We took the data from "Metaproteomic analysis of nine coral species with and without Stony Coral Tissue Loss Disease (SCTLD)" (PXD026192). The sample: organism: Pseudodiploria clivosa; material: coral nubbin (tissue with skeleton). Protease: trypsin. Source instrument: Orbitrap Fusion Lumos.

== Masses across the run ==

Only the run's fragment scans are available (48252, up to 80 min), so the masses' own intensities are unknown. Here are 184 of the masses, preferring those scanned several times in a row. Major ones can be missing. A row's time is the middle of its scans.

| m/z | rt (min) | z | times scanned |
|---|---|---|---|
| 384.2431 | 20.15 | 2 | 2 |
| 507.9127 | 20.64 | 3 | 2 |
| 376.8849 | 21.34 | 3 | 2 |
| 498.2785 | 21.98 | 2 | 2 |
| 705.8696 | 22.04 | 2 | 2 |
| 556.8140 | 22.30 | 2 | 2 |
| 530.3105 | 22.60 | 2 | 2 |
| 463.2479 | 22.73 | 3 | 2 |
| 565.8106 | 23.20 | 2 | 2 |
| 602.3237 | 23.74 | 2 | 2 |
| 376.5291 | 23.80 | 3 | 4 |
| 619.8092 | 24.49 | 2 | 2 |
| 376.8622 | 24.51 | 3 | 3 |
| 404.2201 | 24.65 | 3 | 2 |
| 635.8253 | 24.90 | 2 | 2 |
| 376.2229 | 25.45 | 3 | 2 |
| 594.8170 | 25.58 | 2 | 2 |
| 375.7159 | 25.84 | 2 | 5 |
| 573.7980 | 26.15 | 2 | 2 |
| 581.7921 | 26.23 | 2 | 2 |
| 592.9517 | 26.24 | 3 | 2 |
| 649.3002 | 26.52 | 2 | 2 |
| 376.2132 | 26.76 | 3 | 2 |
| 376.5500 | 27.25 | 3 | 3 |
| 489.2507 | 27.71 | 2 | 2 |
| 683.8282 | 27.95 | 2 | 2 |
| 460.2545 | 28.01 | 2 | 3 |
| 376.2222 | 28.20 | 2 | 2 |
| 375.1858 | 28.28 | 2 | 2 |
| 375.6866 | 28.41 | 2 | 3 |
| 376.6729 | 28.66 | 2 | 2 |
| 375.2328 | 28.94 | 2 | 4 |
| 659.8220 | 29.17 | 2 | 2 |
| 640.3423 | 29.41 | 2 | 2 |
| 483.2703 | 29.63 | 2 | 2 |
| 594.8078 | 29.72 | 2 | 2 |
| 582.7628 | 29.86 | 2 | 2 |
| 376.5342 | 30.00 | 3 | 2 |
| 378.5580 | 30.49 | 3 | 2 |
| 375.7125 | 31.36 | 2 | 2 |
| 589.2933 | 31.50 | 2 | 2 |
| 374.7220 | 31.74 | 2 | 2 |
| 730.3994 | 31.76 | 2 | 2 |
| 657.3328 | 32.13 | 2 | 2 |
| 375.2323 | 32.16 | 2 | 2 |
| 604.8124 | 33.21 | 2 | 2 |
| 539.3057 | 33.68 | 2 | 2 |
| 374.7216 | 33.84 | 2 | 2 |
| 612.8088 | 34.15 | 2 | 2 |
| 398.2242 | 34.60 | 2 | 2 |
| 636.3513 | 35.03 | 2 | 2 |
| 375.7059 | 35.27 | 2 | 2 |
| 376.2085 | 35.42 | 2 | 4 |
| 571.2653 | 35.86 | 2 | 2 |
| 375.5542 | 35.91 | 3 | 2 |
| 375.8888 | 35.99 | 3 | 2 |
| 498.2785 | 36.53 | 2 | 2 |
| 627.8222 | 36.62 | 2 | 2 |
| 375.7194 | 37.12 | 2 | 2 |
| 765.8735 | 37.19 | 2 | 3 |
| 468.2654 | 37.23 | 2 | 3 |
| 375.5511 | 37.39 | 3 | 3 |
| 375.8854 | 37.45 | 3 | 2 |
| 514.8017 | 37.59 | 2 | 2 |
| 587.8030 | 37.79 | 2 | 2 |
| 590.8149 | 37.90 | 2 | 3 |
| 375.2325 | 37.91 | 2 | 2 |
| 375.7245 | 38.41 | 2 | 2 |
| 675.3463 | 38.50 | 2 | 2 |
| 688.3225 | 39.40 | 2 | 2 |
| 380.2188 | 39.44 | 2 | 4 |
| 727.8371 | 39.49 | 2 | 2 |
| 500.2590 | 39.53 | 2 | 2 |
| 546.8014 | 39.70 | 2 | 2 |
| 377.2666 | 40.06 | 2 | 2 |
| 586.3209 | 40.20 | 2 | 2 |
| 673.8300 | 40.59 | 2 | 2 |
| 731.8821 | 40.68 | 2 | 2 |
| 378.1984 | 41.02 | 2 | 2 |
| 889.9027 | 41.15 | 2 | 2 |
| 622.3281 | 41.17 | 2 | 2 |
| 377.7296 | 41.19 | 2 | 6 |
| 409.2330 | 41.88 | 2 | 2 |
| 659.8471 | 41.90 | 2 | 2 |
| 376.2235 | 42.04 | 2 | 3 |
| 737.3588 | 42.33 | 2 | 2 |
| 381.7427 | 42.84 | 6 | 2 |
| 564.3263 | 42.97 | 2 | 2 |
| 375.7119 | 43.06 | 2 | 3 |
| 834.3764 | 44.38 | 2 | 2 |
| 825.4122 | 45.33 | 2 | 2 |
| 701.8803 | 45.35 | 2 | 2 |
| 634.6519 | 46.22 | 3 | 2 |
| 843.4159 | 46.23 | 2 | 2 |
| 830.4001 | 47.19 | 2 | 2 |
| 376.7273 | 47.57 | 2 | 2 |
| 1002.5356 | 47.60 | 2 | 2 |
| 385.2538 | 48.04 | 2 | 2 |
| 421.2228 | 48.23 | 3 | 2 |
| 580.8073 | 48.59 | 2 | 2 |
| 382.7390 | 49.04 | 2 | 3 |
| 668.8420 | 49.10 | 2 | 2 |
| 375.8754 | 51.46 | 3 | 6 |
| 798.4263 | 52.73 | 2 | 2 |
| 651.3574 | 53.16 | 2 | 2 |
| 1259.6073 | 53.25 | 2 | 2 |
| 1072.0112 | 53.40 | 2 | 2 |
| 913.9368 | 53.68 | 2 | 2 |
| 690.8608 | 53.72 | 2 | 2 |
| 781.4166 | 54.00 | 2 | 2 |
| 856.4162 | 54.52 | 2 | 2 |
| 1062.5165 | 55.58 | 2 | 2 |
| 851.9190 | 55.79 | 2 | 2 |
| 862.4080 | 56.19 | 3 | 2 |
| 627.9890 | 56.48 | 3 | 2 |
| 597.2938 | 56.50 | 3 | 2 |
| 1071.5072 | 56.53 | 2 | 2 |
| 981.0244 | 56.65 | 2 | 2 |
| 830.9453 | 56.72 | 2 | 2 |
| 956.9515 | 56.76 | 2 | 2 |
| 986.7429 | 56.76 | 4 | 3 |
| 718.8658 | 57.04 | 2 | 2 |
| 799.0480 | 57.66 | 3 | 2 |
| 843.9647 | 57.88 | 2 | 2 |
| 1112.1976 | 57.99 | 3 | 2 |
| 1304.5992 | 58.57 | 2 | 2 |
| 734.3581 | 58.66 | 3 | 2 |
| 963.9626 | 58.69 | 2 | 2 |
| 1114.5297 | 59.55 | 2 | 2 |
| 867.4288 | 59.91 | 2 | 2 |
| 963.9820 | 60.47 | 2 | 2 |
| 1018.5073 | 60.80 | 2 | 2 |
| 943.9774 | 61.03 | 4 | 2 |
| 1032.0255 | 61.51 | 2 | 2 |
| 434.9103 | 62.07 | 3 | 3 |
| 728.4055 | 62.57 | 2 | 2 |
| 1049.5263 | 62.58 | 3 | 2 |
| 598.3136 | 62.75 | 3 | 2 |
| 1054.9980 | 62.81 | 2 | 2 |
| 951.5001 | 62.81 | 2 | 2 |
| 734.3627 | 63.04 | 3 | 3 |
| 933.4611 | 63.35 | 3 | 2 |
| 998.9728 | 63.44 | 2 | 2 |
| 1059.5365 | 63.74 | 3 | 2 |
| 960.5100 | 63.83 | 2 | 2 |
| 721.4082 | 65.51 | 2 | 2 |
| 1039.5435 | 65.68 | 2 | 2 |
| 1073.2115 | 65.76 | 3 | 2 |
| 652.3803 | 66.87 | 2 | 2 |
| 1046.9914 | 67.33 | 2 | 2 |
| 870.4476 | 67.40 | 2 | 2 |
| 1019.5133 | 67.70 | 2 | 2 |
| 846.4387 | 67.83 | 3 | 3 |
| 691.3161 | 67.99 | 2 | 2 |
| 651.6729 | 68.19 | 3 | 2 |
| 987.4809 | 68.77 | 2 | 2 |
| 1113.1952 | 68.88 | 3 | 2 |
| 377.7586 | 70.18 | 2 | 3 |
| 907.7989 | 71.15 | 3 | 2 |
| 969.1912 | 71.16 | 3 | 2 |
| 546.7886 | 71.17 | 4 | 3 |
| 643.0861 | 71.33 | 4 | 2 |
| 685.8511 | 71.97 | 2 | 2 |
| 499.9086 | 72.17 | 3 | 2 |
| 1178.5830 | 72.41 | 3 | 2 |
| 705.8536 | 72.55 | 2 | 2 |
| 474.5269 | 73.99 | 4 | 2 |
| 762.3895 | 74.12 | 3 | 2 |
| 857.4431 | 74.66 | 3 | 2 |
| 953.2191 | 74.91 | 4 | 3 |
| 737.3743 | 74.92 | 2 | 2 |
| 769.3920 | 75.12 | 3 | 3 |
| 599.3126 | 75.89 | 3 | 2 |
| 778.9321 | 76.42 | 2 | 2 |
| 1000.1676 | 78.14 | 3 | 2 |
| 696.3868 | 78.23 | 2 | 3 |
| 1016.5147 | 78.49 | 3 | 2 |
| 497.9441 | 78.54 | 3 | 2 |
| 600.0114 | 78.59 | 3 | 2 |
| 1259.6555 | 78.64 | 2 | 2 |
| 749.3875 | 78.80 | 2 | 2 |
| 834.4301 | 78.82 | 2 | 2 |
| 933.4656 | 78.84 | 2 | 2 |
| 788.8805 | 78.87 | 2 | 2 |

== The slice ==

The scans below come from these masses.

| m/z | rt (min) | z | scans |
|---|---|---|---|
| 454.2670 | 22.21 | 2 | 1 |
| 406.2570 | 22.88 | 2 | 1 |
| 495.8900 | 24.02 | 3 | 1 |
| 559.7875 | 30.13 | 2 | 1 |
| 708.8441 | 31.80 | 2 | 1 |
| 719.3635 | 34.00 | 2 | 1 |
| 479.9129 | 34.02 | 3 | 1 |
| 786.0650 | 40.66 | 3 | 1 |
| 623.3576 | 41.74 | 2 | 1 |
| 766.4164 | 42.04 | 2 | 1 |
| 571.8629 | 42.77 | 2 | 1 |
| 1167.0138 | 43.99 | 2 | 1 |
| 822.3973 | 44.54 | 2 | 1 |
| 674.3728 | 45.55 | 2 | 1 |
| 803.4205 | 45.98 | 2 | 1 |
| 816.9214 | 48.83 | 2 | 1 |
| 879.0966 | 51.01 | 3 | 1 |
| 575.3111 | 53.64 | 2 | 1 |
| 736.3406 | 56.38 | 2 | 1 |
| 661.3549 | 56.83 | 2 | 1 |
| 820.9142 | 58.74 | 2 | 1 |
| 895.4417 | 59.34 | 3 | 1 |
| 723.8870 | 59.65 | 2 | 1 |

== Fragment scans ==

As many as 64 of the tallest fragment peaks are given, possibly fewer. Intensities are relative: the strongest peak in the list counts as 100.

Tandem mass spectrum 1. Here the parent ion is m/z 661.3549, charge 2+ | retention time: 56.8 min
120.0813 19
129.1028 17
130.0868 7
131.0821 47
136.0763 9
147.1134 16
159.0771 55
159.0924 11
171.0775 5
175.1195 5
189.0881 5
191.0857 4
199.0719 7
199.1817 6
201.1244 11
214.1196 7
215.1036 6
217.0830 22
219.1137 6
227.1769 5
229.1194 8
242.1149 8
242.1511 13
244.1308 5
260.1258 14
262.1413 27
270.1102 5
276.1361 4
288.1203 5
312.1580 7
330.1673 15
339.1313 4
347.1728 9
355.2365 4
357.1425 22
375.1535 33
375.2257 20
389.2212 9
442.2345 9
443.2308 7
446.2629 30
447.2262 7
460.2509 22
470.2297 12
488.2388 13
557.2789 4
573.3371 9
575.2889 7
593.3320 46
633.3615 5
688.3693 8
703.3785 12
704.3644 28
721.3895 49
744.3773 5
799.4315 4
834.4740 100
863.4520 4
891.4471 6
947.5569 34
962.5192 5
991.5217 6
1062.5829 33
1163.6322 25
Marked peaks: -
Interpretation: unassigned

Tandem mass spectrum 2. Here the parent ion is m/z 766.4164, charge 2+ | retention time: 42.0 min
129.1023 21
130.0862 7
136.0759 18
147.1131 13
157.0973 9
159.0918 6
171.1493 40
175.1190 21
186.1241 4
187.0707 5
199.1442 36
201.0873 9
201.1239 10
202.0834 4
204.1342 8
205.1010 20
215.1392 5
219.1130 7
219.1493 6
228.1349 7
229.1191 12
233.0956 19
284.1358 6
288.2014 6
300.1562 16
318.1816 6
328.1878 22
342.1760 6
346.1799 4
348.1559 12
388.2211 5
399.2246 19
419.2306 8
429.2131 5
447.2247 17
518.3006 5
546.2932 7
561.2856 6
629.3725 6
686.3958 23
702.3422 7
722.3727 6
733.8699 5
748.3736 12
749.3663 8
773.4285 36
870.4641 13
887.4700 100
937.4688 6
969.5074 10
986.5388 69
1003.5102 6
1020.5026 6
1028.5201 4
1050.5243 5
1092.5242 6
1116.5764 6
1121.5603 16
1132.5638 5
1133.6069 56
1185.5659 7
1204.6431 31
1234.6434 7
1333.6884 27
Marked peaks: {"171.1493": "a2", "175.1190": "y1", "199.1442": "b2", "201.0873": "int. EA", "201.1239": "int. VE-CO", "202.0834": "int. NS", "219.1130": "int. AF", "229.1191": "int. VE", "288.2014": "y2", "300.1562": "int. VEA", "318.1816": "int. AFV", "328.1878": "b3", "342.1760": "int. GNAV", "348.1559": "int. EAF", "399.2246": "b4", "447.2247": "int. VEAF", "518.3006": "a5", "546.2932": "b5", "629.3725": "y6", "686.3958": "y7", "773.4285": "y8", "887.4700": "y9", "969.5074": "y10-NH3", "986.5388": "y10", "1116.5764": "y11-NH3", "1133.6069": "y11", "1204.6431": "y12", "1333.6884": "y13"}
Interpretation: VVEAFVNSGGNAVLR (secure, 99%)

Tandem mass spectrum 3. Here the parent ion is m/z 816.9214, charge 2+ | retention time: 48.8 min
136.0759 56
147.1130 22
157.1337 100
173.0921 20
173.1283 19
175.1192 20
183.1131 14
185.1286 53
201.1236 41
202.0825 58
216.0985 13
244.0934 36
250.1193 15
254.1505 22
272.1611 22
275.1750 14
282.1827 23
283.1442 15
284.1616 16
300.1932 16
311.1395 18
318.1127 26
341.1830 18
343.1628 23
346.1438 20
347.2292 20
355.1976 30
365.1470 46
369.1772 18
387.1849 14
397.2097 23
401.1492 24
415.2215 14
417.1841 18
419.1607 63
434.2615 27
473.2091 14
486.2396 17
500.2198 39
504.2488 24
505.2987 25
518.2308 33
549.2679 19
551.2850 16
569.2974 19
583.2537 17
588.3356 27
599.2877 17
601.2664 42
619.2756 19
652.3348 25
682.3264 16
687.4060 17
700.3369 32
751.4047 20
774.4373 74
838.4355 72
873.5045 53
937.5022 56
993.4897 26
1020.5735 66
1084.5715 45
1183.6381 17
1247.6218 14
Marked peaks: {"136.0759": "imm. Y", "147.1130": "y1", "157.1337": "a2", "185.1286": "b2", "254.1505": "b3-H2O", "272.1611": "b3", "347.2292": "y3", "365.1470": "int. SNY", "369.1772": "b4-NH3", "434.2615": "y4", "505.2987": "y5", "549.2679": "b5", "588.3356": "y6-CH4SO", "652.3348": "y6", "687.4060": "y7-CH4SO", "751.4047": "y7", "774.4373": "y8-CH4SO", "838.4355": "y8", "873.5045": "y9-CH4SO", "937.5022": "y9", "1020.5735": "y10-CH4SO", "1084.5715": "y10", "1183.6381": "y11-CH4SO"}
Interpretation: AISNYFVSVM(ox)ASSLK (secure, 99%)

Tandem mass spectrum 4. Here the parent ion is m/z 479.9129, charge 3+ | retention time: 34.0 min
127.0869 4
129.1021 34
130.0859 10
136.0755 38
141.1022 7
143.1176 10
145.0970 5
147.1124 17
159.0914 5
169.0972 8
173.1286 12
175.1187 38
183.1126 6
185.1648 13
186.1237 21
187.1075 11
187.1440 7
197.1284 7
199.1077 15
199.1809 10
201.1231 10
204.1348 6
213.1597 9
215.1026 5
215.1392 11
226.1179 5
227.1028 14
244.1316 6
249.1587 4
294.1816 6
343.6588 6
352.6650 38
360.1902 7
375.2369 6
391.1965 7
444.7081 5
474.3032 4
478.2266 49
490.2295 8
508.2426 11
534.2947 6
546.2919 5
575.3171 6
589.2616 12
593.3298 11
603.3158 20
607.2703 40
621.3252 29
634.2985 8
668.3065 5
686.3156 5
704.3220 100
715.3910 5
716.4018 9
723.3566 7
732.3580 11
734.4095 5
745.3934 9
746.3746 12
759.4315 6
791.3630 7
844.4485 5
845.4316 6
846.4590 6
Marked peaks: {"136.0755": "imm. Y", "175.1187": "y1", "187.1440": "int. TI-CO", "197.1284": "int. TI-H2O", "215.1392": "int. TI", "226.1179": "b2-H2O", "227.1028": "b2-NH3", "244.1316": "b2", "343.6588": "y6-H2O++", "352.6650": "y6++", "391.1965": "y3", "478.2266": "y4", "490.2295": "b4-H2O", "508.2426": "b4", "589.2616": "y5-H2O", "593.3298": "a5", "603.3158": "b5-H2O", "607.2703": "y5", "621.3252": "b5", "686.3156": "y6-H2O", "704.3220": "y6", "716.4018": "b6-H2O", "734.4095": "b6"}
Interpretation: DKYTILPESTDR (secure, 98%)

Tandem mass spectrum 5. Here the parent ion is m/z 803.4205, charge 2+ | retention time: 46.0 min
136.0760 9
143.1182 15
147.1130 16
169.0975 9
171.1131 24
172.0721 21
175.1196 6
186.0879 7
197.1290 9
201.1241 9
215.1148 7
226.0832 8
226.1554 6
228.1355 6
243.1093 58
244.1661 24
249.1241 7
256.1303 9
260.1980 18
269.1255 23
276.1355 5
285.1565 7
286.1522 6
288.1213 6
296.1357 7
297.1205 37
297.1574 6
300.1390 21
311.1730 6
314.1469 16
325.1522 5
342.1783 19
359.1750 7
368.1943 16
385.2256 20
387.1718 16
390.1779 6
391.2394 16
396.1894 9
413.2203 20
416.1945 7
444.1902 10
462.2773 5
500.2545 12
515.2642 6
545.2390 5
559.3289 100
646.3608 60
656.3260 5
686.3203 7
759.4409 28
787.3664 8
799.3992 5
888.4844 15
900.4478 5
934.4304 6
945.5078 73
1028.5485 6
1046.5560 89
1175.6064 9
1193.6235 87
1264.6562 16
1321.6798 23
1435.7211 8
Marked peaks: -
Interpretation: unassigned

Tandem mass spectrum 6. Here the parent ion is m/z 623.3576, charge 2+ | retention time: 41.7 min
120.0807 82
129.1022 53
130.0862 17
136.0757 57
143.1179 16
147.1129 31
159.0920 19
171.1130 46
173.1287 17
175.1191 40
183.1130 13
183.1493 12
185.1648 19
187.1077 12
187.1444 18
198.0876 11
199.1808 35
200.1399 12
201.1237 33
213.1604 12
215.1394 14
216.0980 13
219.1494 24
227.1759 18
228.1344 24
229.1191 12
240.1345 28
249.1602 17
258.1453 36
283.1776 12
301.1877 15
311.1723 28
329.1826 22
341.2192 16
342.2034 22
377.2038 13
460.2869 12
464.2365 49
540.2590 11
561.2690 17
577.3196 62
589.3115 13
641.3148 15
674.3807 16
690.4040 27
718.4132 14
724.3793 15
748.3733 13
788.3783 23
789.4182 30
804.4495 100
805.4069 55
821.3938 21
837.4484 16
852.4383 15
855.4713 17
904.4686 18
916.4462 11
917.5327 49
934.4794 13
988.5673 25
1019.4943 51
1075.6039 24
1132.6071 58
Marked peaks: {"129.1022": "y1-H2O", "130.0862": "y1-NH3", "143.1179": "a2", "147.1129": "y1", "171.1130": "b2", "198.0876": "int. GSA-H2O", "216.0980": "int. GSA", "240.1345": "b3-H2O", "258.1453": "b3", "301.1877": "a4", "311.1723": "b4-H2O", "329.1826": "b4", "341.2192": "int. INI", "377.2038": "y3", "464.2365": "y4", "577.3196": "y5", "690.4040": "y6", "804.4495": "y7", "917.5327": "y8", "988.5673": "y9", "1075.6039": "y10"}
Interpretation: LGSAINILSTEK (secure, 99%)

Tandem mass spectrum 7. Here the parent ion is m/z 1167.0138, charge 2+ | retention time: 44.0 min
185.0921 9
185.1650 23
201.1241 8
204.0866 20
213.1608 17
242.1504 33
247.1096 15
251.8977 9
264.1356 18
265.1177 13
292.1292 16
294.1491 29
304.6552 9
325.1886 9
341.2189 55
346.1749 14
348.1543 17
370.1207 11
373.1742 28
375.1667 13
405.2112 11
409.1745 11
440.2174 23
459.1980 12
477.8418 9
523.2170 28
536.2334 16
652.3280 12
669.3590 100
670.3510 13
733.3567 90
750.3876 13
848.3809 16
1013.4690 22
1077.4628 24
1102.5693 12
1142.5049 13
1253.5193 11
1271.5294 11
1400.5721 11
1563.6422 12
Marked peaks: {"185.1650": "a2", "213.1608": "b2", "294.1491": "y2", "325.1886": "int. PLN", "341.2189": "b3", "405.2112": "int. LQY", "409.1745": "y3", "440.2174": "int. DPLN", "523.2170": "y4", "669.3590": "y6-CH4SO", "733.3567": "y6", "848.3809": "y7", "1077.4628": "y10", "1142.5049": "y11-CH4SO", "1563.6422": "y14-CH4SO"}
Interpretation: VLQYTTYEEEGGDDPLNDM(ox)K (probable, 90%)

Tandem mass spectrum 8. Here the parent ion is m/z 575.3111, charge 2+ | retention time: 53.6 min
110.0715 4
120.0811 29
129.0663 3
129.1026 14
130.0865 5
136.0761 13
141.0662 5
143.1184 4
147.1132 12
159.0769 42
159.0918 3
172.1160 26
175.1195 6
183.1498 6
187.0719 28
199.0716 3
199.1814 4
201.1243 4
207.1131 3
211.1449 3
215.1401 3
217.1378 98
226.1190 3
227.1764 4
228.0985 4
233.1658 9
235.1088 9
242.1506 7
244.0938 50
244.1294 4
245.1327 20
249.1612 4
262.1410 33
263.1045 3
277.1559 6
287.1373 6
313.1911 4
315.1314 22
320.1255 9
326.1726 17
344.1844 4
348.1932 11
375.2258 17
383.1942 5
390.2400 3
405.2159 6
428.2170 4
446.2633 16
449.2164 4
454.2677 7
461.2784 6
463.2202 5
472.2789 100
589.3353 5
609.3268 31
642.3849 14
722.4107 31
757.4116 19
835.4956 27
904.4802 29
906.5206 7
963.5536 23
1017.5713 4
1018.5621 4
Marked peaks: {"120.0811": "imm. F", "129.1026": "y1-H2O", "130.0865": "y1-NH3", "147.1132": "y1", "183.1498": "int. IP-CO", "211.1449": "int. IP", "217.1378": "a2", "235.1088": "int. FD-CO", "244.1294": "y2-H2O", "245.1327": "b2", "262.1410": "y2", "263.1045": "int. FD", "320.1255": "int. FDG", "326.1726": "int. PLD", "375.2258": "y3", "383.1942": "int. DGIP", "454.2677": "y4-H2O", "472.2789": "y4", "642.3849": "y6", "757.4116": "y7", "904.4802": "y8", "1017.5713": "y9"}
Interpretation: MLFDGIPLDK at M+1 (secure, 99%)

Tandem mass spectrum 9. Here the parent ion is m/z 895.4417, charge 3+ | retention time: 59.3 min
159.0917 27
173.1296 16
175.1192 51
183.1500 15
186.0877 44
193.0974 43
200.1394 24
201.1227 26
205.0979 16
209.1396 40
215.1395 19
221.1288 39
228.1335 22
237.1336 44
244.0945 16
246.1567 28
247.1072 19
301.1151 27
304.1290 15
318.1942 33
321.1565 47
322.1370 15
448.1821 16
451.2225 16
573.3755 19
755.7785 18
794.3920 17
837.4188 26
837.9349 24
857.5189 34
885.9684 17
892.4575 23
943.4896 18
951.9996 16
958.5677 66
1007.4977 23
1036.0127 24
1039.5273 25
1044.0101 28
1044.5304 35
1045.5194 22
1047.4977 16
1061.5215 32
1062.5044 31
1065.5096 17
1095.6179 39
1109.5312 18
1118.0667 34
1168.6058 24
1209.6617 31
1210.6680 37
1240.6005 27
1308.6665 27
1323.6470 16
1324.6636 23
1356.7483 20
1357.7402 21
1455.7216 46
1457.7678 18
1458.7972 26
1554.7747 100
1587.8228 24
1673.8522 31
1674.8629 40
Marked peaks: {"175.1192": "y1", "186.0877": "b3", "246.1567": "y2", "301.1151": "int. GQD", "573.3755": "y5", "837.9349": "y15++", "857.5189": "y8", "885.9684": "y16-NH3++", "943.4896": "y17-NH3++", "951.9996": "y17++", "958.5677": "y9", "1007.4977": "y18-NH3++", "1036.0127": "y19-NH3++", "1044.5304": "y19++", "1095.6179": "y10", "1109.5312": "y20-NH3++", "1118.0667": "y20++", "1168.6058": "y21++", "1210.6680": "y11", "1357.7402": "y12", "1458.7972": "y13", "1587.8228": "y14", "1674.8629": "y15"}
Interpretation: GAGYTFGQDISETFN(deam)HTNGLTLIAR (secure, 98%)

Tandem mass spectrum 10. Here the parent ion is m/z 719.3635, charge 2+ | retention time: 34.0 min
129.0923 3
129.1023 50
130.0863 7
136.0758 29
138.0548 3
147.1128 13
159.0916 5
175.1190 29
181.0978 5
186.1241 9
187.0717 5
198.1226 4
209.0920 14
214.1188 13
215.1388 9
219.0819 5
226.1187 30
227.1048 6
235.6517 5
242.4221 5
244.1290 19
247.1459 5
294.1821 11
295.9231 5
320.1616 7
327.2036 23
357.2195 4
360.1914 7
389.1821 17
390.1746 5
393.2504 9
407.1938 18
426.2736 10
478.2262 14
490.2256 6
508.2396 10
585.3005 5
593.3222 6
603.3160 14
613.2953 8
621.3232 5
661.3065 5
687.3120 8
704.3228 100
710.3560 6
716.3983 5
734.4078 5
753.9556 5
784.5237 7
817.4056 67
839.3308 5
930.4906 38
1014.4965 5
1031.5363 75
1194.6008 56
The same neutral mass as scan 4, in a different charge state and at about the same time. Shared peaks include scan 4's b2, b4, b5, b6, y1, y4 and y6.
Marked peaks: {"136.0758": "imm. Y", "175.1190": "y1", "215.1388": "int. TI", "226.1187": "b2-H2O", "227.1048": "b2-NH3", "244.1290": "b2", "389.1821": "b3-H2O", "407.1938": "b3", "478.2262": "y4", "490.2256": "b4-H2O", "508.2396": "b4", "603.3160": "b5-H2O", "621.3232": "b5", "704.3228": "y6", "710.3560": "parent-H2O++", "716.3983": "b6-H2O", "734.4078": "b6", "817.4056": "y7", "930.4906": "y8", "1031.5363": "y9", "1194.6008": "y10"}
Interpretation: DKYTILPESTDR (secure, 99%)

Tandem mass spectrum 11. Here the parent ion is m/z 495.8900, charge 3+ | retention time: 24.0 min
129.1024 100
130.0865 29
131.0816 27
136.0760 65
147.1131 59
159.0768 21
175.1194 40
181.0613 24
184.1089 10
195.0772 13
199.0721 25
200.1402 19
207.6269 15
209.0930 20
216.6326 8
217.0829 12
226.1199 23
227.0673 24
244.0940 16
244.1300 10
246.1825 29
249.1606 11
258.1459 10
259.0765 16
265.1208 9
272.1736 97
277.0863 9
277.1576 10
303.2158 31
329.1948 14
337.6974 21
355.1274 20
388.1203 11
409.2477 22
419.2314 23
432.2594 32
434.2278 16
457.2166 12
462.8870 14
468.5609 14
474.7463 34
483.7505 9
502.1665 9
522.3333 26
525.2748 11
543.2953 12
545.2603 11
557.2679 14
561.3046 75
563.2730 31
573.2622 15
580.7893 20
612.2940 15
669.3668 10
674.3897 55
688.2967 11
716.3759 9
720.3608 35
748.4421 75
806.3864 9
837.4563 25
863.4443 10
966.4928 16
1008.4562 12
Marked peaks: {"136.0760": "imm. Y", "175.1194": "y1", "207.6269": "y3-H2O++", "216.6326": "y3++", "217.0829": "a2", "227.0673": "b2-H2O", "303.2158": "y2", "337.6974": "y5++", "355.1274": "b3-H2O", "419.2314": "y6++", "432.2594": "y3", "474.7463": "y7-H2O++", "483.7505": "y7++", "502.1665": "b4-H2O", "543.2953": "y4-H2O", "557.2679": "y8++", "561.3046": "y4", "612.2940": "y9-H2O++", "674.3897": "y5", "837.4563": "y6", "966.4928": "y7"}
Interpretation: EDQM(ox)EYLEEKR (secure, 99%)

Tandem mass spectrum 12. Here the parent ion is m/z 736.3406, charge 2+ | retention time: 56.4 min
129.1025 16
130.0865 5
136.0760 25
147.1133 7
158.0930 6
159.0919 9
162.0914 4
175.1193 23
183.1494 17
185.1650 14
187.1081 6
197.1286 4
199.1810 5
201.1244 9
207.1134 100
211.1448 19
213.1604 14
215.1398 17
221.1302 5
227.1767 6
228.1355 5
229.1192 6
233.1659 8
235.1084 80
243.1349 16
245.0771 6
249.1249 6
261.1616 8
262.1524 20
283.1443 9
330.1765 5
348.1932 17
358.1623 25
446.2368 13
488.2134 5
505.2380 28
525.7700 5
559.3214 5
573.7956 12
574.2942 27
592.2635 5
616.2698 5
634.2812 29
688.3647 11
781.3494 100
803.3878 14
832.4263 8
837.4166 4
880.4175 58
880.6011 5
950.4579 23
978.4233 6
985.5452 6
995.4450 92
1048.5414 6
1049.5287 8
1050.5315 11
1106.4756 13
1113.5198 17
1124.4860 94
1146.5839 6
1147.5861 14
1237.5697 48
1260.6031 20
Marked peaks: {"158.0930": "y1-NH3", "175.1193": "y1", "207.1134": "a2", "215.1398": "int. LE-CO", "233.1659": "int. FL-CO", "235.1084": "b2", "243.1349": "int. LE", "245.0771": "int. ED", "261.1616": "int. FL", "262.1524": "y2", "348.1932": "b3", "358.1623": "int. LED", "488.2134": "y4-NH3", "505.2380": "y4", "592.2635": "b5", "616.2698": "y5-H2O", "634.2812": "y5", "781.3494": "y6", "880.4175": "y7", "978.4233": "y8-NH3", "995.4450": "y8", "1106.4756": "y9-H2O", "1124.4860": "y9", "1237.5697": "y10"}
Interpretation: SFLEDVFQ(deam)NESR (secure, 98%)

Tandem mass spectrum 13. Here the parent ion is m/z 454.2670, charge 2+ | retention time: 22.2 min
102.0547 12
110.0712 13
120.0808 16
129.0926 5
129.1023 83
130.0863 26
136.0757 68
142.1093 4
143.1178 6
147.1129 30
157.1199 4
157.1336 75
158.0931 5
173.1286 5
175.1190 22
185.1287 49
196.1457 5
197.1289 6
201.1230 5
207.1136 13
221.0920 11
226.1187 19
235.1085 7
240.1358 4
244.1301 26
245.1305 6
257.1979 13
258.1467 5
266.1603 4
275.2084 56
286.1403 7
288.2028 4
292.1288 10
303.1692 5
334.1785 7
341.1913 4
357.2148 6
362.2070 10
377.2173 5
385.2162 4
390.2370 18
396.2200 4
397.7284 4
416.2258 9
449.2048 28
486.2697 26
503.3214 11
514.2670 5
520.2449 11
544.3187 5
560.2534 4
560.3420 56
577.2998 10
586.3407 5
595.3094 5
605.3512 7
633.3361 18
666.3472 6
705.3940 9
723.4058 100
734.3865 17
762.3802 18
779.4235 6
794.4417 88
Marked peaks: {"129.1023": "y1-H2O", "130.0863": "y1-NH3", "136.0757": "imm. Y", "147.1129": "y1", "157.1336": "a2", "185.1287": "b2", "207.1136": "int. AY-CO", "221.0920": "int. YG", "235.1085": "int. AY", "244.1301": "int. DK", "257.1979": "y2-H2O", "275.2084": "y2", "286.1403": "int. GLD", "292.1288": "int. AYG", "334.1785": "int. YGL", "357.2148": "int. LDK", "362.2070": "y6++", "390.2370": "y3", "397.7284": "y7++", "449.2048": "int. YGLD", "503.3214": "y4", "560.3420": "y5", "705.3940": "y6-H2O", "723.4058": "y6", "794.4417": "y7"}
Interpretation: IAYGLDKK (uncertain, 50%); else LAYGLDKK (uncertain, 50%)
These differ only by I and L, which have the same mass.

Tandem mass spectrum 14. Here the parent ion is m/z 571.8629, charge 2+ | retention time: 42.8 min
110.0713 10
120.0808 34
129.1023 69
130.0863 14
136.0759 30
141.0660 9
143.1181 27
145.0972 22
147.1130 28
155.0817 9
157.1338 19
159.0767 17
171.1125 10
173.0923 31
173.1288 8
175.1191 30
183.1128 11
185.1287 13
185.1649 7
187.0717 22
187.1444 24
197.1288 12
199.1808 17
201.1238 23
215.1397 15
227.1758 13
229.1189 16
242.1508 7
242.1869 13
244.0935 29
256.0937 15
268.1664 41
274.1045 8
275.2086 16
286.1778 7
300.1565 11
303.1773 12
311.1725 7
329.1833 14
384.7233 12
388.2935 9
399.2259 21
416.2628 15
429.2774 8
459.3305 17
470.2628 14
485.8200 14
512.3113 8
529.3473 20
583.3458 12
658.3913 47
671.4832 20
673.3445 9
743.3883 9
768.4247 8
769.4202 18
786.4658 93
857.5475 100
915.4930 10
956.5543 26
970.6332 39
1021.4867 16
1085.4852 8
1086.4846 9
Marked peaks: {"129.1023": "y1-H2O", "130.0863": "y1-NH3", "145.0972": "a2", "147.1130": "y1", "155.0817": "b2-H2O", "173.0923": "b2", "268.1664": "b3-H2O", "275.2086": "y2", "286.1778": "b3", "300.1565": "int. LAD", "388.2935": "y3", "399.2259": "int. LADV", "429.2774": "y8++", "459.3305": "y4", "485.8200": "y9++", "671.4832": "y6", "857.5475": "y8", "970.6332": "y9"}
Interpretation: ATLADVLALKK (secure, 99%)

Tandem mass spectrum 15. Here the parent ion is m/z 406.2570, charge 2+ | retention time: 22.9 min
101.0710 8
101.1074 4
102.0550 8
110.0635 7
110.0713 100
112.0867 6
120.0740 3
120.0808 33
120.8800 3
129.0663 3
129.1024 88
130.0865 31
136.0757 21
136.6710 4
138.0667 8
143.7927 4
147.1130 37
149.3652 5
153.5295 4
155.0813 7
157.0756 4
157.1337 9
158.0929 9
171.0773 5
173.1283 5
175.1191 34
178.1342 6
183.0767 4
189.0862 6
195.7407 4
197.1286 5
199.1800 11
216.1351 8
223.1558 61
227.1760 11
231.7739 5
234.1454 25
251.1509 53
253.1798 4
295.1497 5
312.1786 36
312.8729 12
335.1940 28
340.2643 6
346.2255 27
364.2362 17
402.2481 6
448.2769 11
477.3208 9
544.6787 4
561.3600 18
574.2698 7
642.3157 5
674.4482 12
Marked peaks: {"101.1074": "imm. K", "110.0713": "imm. H", "129.1024": "y1-H2O", "130.0865": "y1-NH3", "147.1130": "y1", "171.0773": "int. TS-H2O", "189.0862": "int. TS", "199.1800": "int. LL-CO", "216.1351": "y2-H2O", "223.1558": "a2", "227.1760": "int. LL", "234.1454": "y2", "251.1509": "b2", "335.1940": "y3", "346.2255": "b3-H2O", "364.2362": "b3", "448.2769": "y4", "477.3208": "b4", "561.3600": "y5", "674.4482": "y6"}
Interpretation: HLLLTSK (probable, 85%); else HLIISTK (outside chance, 15%)
The evidence is split between these peptides.

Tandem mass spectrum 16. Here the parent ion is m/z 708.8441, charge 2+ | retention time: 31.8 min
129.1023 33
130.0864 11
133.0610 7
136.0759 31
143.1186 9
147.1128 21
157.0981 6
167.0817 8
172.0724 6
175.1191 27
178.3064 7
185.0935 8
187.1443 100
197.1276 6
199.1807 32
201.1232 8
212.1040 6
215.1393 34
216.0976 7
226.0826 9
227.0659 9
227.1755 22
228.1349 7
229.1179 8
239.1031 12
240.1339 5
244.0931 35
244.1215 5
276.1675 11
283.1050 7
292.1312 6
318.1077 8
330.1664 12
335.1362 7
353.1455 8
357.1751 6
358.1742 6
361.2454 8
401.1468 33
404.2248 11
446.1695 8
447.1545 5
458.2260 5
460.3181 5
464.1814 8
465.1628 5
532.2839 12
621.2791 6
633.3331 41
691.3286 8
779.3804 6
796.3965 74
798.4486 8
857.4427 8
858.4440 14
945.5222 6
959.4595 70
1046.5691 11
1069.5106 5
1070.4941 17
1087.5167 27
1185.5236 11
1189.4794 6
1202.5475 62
Marked peaks: {"136.0759": "imm. Y", "175.1191": "y1", "187.1443": "a2", "197.1276": "b2-H2O", "201.1232": "int. LD-CO", "215.1393": "b2", "216.0976": "int. DQ-CO", "229.1179": "int. LD", "244.0931": "int. DQ", "276.1675": "y2", "292.1312": "int. QY", "330.1664": "b3", "357.1751": "int. LDQ", "358.1742": "int. TQQ", "404.2248": "y3", "458.2260": "b4", "532.2839": "y4", "633.3331": "y5", "796.3965": "y6", "959.4595": "y7", "1069.5106": "y8-H2O", "1070.4941": "y8-NH3", "1087.5167": "y8", "1185.5236": "y9-NH3", "1202.5475": "y9"}
Interpretation: TLDQYYTQQTR (secure, 99%)

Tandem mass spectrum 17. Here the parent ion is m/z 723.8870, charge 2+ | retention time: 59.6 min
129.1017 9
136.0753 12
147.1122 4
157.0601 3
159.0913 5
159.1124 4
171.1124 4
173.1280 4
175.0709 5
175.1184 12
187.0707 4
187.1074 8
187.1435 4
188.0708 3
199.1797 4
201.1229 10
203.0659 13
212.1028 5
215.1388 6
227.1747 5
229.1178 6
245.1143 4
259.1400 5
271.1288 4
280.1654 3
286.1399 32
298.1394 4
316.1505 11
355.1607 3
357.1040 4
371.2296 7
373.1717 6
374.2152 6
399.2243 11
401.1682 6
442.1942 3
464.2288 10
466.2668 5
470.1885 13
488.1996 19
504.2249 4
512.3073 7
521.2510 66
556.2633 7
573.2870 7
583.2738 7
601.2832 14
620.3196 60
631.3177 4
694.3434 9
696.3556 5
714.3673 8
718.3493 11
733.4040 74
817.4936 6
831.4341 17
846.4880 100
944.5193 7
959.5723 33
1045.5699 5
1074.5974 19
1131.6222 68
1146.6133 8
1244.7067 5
Marked peaks: {"171.1124": "int. IG", "175.0709": "a2", "175.1184": "y1", "199.1797": "int. IL-CO", "201.1229": "int. DI-CO", "203.0659": "b2", "227.1747": "int. IL", "229.1178": "int. DI", "259.1400": "y2-NH3", "286.1399": "int. DIG", "298.1394": "b3-H2O", "316.1505": "b3", "355.1607": "b4-H2O", "373.1717": "b4", "399.2243": "int. IGDI", "401.1682": "int. DIGD", "464.2288": "y4", "470.1885": "b5-H2O", "488.1996": "b5", "504.2249": "y5-NH3", "521.2510": "y5", "573.2870": "a6", "583.2738": "b6-H2O", "601.2832": "b6", "620.3196": "y6", "696.3556": "b7-H2O", "714.3673": "b7", "733.4040": "y7", "846.4880": "y8", "959.5723": "y9", "1074.5974": "y10", "1131.6222": "y11", "1244.7067": "y12"}
Interpretation: SDIGDILLVGGMTR (secure, 99%)

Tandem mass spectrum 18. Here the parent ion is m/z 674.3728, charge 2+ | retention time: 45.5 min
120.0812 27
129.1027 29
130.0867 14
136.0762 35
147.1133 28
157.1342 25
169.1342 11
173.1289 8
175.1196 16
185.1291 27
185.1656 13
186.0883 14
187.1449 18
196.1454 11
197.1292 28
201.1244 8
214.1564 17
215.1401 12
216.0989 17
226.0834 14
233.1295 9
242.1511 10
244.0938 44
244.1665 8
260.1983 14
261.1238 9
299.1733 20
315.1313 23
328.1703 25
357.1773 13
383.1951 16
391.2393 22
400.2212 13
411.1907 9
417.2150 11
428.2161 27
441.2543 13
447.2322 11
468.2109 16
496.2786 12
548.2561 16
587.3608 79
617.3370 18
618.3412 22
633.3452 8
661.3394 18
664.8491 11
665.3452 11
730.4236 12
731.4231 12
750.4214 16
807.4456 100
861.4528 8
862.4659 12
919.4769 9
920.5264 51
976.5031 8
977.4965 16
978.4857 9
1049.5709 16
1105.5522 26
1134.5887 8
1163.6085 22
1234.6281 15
Marked peaks: {"129.1027": "y1-H2O", "130.0867": "y1-NH3", "136.0762": "imm. Y", "147.1133": "y1", "157.1342": "a2", "169.1342": "int. PV-CO", "185.1291": "b2", "186.0883": "int. AN", "197.1292": "int. PV", "216.0989": "int. NE-CO", "226.0834": "int. NE-H2O", "233.1295": "int. YP-CO", "244.0938": "int. NE", "260.1983": "y2", "261.1238": "int. YP", "299.1733": "b3", "315.1313": "int. ANE", "328.1703": "int. PVM", "357.1773": "int. NEI", "391.2393": "y3", "400.2212": "a4", "411.1907": "b4-NH3", "417.2150": "int. GYPV", "428.2161": "b4", "441.2543": "int. PVMI", "587.3608": "y5", "750.4214": "y6", "807.4456": "y7", "920.5264": "y8", "1049.5709": "y9", "1163.6085": "y10"}
Interpretation: IANEIGYPVMIK (secure, 99%)

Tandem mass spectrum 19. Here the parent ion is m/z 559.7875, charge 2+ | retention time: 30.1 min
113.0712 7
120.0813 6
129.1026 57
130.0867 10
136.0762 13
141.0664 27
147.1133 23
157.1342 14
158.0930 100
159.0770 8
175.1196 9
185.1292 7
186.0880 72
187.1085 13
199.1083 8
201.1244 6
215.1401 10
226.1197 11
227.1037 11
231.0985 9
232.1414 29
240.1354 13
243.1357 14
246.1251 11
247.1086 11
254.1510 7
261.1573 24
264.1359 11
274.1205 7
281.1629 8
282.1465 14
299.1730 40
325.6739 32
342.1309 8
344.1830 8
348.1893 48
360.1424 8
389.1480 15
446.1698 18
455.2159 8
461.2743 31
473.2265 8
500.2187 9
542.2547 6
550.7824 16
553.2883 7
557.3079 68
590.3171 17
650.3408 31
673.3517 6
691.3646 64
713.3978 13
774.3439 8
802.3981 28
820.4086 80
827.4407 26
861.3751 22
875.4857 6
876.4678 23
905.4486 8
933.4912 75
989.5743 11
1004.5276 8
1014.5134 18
Marked peaks: -
Interpretation: none found

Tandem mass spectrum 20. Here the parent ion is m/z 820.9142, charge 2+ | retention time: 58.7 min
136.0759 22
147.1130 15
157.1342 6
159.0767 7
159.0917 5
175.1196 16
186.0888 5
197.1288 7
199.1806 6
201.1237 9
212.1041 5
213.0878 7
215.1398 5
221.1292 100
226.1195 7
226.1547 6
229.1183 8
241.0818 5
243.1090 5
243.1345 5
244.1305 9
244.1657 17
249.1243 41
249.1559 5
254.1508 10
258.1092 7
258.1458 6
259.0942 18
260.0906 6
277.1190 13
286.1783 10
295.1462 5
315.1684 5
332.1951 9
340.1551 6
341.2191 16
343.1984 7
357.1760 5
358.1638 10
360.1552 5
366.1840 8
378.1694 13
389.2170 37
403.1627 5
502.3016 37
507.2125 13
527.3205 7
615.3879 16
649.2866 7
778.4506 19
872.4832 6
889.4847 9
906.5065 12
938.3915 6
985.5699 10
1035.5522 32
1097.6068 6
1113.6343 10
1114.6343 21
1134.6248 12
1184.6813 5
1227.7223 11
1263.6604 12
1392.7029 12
Marked peaks: {"136.0759": "imm. Y", "147.1130": "y1", "186.0888": "int. GQ", "201.1237": "int. EV-CO", "221.1292": "a2", "229.1183": "int. EV", "241.0818": "int. EE-H2O", "243.1090": "int. GGQ", "249.1243": "b2", "258.1092": "int. EQ", "258.1458": "y2-NH3", "259.0942": "int. EE", "277.1190": "int. FE", "315.1684": "y3-NH3", "332.1951": "y3", "340.1551": "int. EEV-H2O", "341.2191": "int. ILGG", "357.1760": "int. VEQ", "358.1638": "int. EEV", "360.1552": "b3-H2O", "378.1694": "b3", "389.2170": "y4", "502.3016": "y5", "507.2125": "b4", "615.3879": "y6", "778.4506": "y7", "889.4847": "y8-NH3", "906.5065": "y8", "1035.5522": "y9", "1134.6248": "y10", "1263.6604": "y11", "1392.7029": "y12"}
Interpretation: TFEEVEQYILGGQK (secure, 99%)

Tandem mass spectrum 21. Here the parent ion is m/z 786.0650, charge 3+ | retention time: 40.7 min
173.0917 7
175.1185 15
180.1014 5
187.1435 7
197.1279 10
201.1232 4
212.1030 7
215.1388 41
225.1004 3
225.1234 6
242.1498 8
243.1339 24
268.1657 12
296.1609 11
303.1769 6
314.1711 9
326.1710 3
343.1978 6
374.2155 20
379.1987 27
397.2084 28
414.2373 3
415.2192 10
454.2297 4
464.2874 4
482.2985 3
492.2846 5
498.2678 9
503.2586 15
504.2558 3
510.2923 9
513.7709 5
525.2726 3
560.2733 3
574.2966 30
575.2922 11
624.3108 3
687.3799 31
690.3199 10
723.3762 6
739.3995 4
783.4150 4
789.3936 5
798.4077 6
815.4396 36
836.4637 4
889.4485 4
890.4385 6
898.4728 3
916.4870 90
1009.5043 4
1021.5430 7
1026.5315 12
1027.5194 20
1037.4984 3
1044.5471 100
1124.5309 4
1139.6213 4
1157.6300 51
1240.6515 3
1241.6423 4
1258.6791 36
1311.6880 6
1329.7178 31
Marked peaks: {"175.1185": "y1", "303.1769": "y3", "504.2558": "y5", "575.2922": "y6", "624.3108": "b7", "690.3199": "y7", "723.3762": "b8", "789.3936": "y8", "836.4637": "b9", "890.4385": "y9", "1021.5430": "b11", "1027.5194": "b21++", "1037.4984": "y10", "1124.5309": "y11"}
Interpretation: GTGLHSAVLGQPNSFTVN(deam)ASNAGR (probable, 90%)

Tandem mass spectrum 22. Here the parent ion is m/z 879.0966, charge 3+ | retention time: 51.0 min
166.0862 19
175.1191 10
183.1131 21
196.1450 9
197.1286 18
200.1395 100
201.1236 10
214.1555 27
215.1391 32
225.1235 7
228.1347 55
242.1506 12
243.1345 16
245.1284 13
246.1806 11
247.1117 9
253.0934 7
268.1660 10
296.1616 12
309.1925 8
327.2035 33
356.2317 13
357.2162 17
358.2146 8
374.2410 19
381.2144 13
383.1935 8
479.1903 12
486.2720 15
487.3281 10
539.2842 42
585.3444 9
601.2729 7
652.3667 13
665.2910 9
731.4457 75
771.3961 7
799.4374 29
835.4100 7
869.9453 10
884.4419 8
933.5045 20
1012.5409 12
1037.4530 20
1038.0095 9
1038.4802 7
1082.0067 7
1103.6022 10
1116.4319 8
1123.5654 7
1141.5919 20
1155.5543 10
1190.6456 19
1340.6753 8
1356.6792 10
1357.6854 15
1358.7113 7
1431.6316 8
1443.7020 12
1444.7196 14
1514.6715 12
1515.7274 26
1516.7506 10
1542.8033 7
Marked peaks: {"200.1395": "a2", "228.1347": "b2", "246.1806": "y2", "309.1925": "b3-H2O", "327.2035": "b3", "356.2317": "y3-H2O", "357.2162": "y3-NH3", "358.2146": "int. PFI", "374.2410": "y3", "479.1903": "int. PEHD", "486.2720": "int. PFIQ", "487.3281": "y4", "585.3444": "int. PFIQV", "601.2729": "b6-NH3", "665.2910": "int. PEHDVS", "731.4457": "y6", "771.3961": "y14++", "884.4419": "y16++", "933.5045": "y8", "1038.0095": "y19++", "1103.6022": "y10", "1190.6456": "y11", "1514.6715": "b14-H2O"}
Interpretation: NLVM(ox)SGYSPEHDVSGISDPFIQVK (secure, 99%)

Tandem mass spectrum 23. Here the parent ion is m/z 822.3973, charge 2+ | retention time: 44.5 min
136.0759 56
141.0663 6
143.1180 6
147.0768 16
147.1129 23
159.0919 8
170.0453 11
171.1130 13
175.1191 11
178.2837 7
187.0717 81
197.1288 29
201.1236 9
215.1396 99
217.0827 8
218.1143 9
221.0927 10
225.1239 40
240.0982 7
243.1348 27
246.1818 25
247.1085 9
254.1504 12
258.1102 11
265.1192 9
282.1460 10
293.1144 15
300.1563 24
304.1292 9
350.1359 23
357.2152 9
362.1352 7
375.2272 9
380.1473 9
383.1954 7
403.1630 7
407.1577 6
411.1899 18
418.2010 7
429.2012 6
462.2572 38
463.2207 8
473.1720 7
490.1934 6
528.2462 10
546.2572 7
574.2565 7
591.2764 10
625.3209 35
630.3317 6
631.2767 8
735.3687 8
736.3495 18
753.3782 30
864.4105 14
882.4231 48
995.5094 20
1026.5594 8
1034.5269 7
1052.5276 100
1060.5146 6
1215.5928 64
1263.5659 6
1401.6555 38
Marked peaks: {"136.0759": "imm. Y", "143.1180": "int. LG-CO", "147.1129": "y1", "171.1130": "int. LG", "187.0717": "int. GE", "215.1396": "a2", "217.0827": "int. SE", "221.0927": "int. YG", "225.1239": "b2-H2O", "243.1348": "b2", "246.1818": "y2", "258.1102": "int. Q(deam)Q", "265.1192": "int. EY-CO", "282.1460": "b3-H2O", "293.1144": "int. EY", "300.1563": "b3", "350.1359": "int. GEY", "357.2152": "y3-H2O", "362.1352": "int. YSE-H2O", "375.2272": "y3", "380.1473": "int. YSE", "407.1577": "int. GEYG", "411.1899": "b4-H2O", "429.2012": "b4", "462.2572": "y4", "463.2207": "int. LGEY", "574.2565": "b5-H2O", "625.3209": "y5", "631.2767": "b6-H2O", "735.3687": "y6-H2O", "736.3495": "y6-NH3", "753.3782": "y6", "864.4105": "y7-H2O", "882.4231": "y7", "995.5094": "y8", "1034.5269": "y9-H2O", "1052.5276": "y9", "1215.5928": "y10", "1401.6555": "y12"}
Interpretation: ELGEYGIQ(deam)QYSEVK (secure, 99%)

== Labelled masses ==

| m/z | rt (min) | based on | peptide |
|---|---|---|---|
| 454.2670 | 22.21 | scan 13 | IAYGLDKK (I or L uncertain) |
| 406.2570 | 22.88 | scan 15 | HLLLTSK |
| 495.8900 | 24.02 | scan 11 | EDQM(ox)EYLEEKR |
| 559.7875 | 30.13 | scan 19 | unknown |
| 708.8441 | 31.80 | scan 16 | TLDQYYTQQTR |
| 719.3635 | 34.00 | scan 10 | DKYTILPESTDR |
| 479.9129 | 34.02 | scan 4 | DKYTILPESTDR |
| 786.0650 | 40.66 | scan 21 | GTGLHSAVLGQPNSFTVN(deam)ASNAGR |
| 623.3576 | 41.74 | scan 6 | LGSAINILSTEK |
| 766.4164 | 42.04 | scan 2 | VVEAFVNSGGNAVLR |
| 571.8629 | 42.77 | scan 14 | ATLADVLALKK |
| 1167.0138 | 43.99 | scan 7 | VLQYTTYEEEGGDDPLNDM(ox)K |
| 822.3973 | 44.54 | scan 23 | ELGEYGIQ(deam)QYSEVK |
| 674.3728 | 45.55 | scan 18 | IANEIGYPVMIK |
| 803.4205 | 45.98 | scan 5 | unknown |
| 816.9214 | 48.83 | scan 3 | AISNYFVSVM(ox)ASSLK |
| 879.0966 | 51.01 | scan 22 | NLVM(ox)SGYSPEHDVSGISDPFIQVK |
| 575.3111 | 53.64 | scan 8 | MLFDGIPLDK at M+1 |
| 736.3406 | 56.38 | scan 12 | SFLEDVFQ(deam)NESR |
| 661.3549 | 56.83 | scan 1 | unknown |
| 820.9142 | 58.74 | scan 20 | TFEEVEQYILGGQK |
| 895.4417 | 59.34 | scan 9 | GAGYTFGQDISETFN(deam)HTNGLTLIAR |
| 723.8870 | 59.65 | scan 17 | SDIGDILLVGGMTR |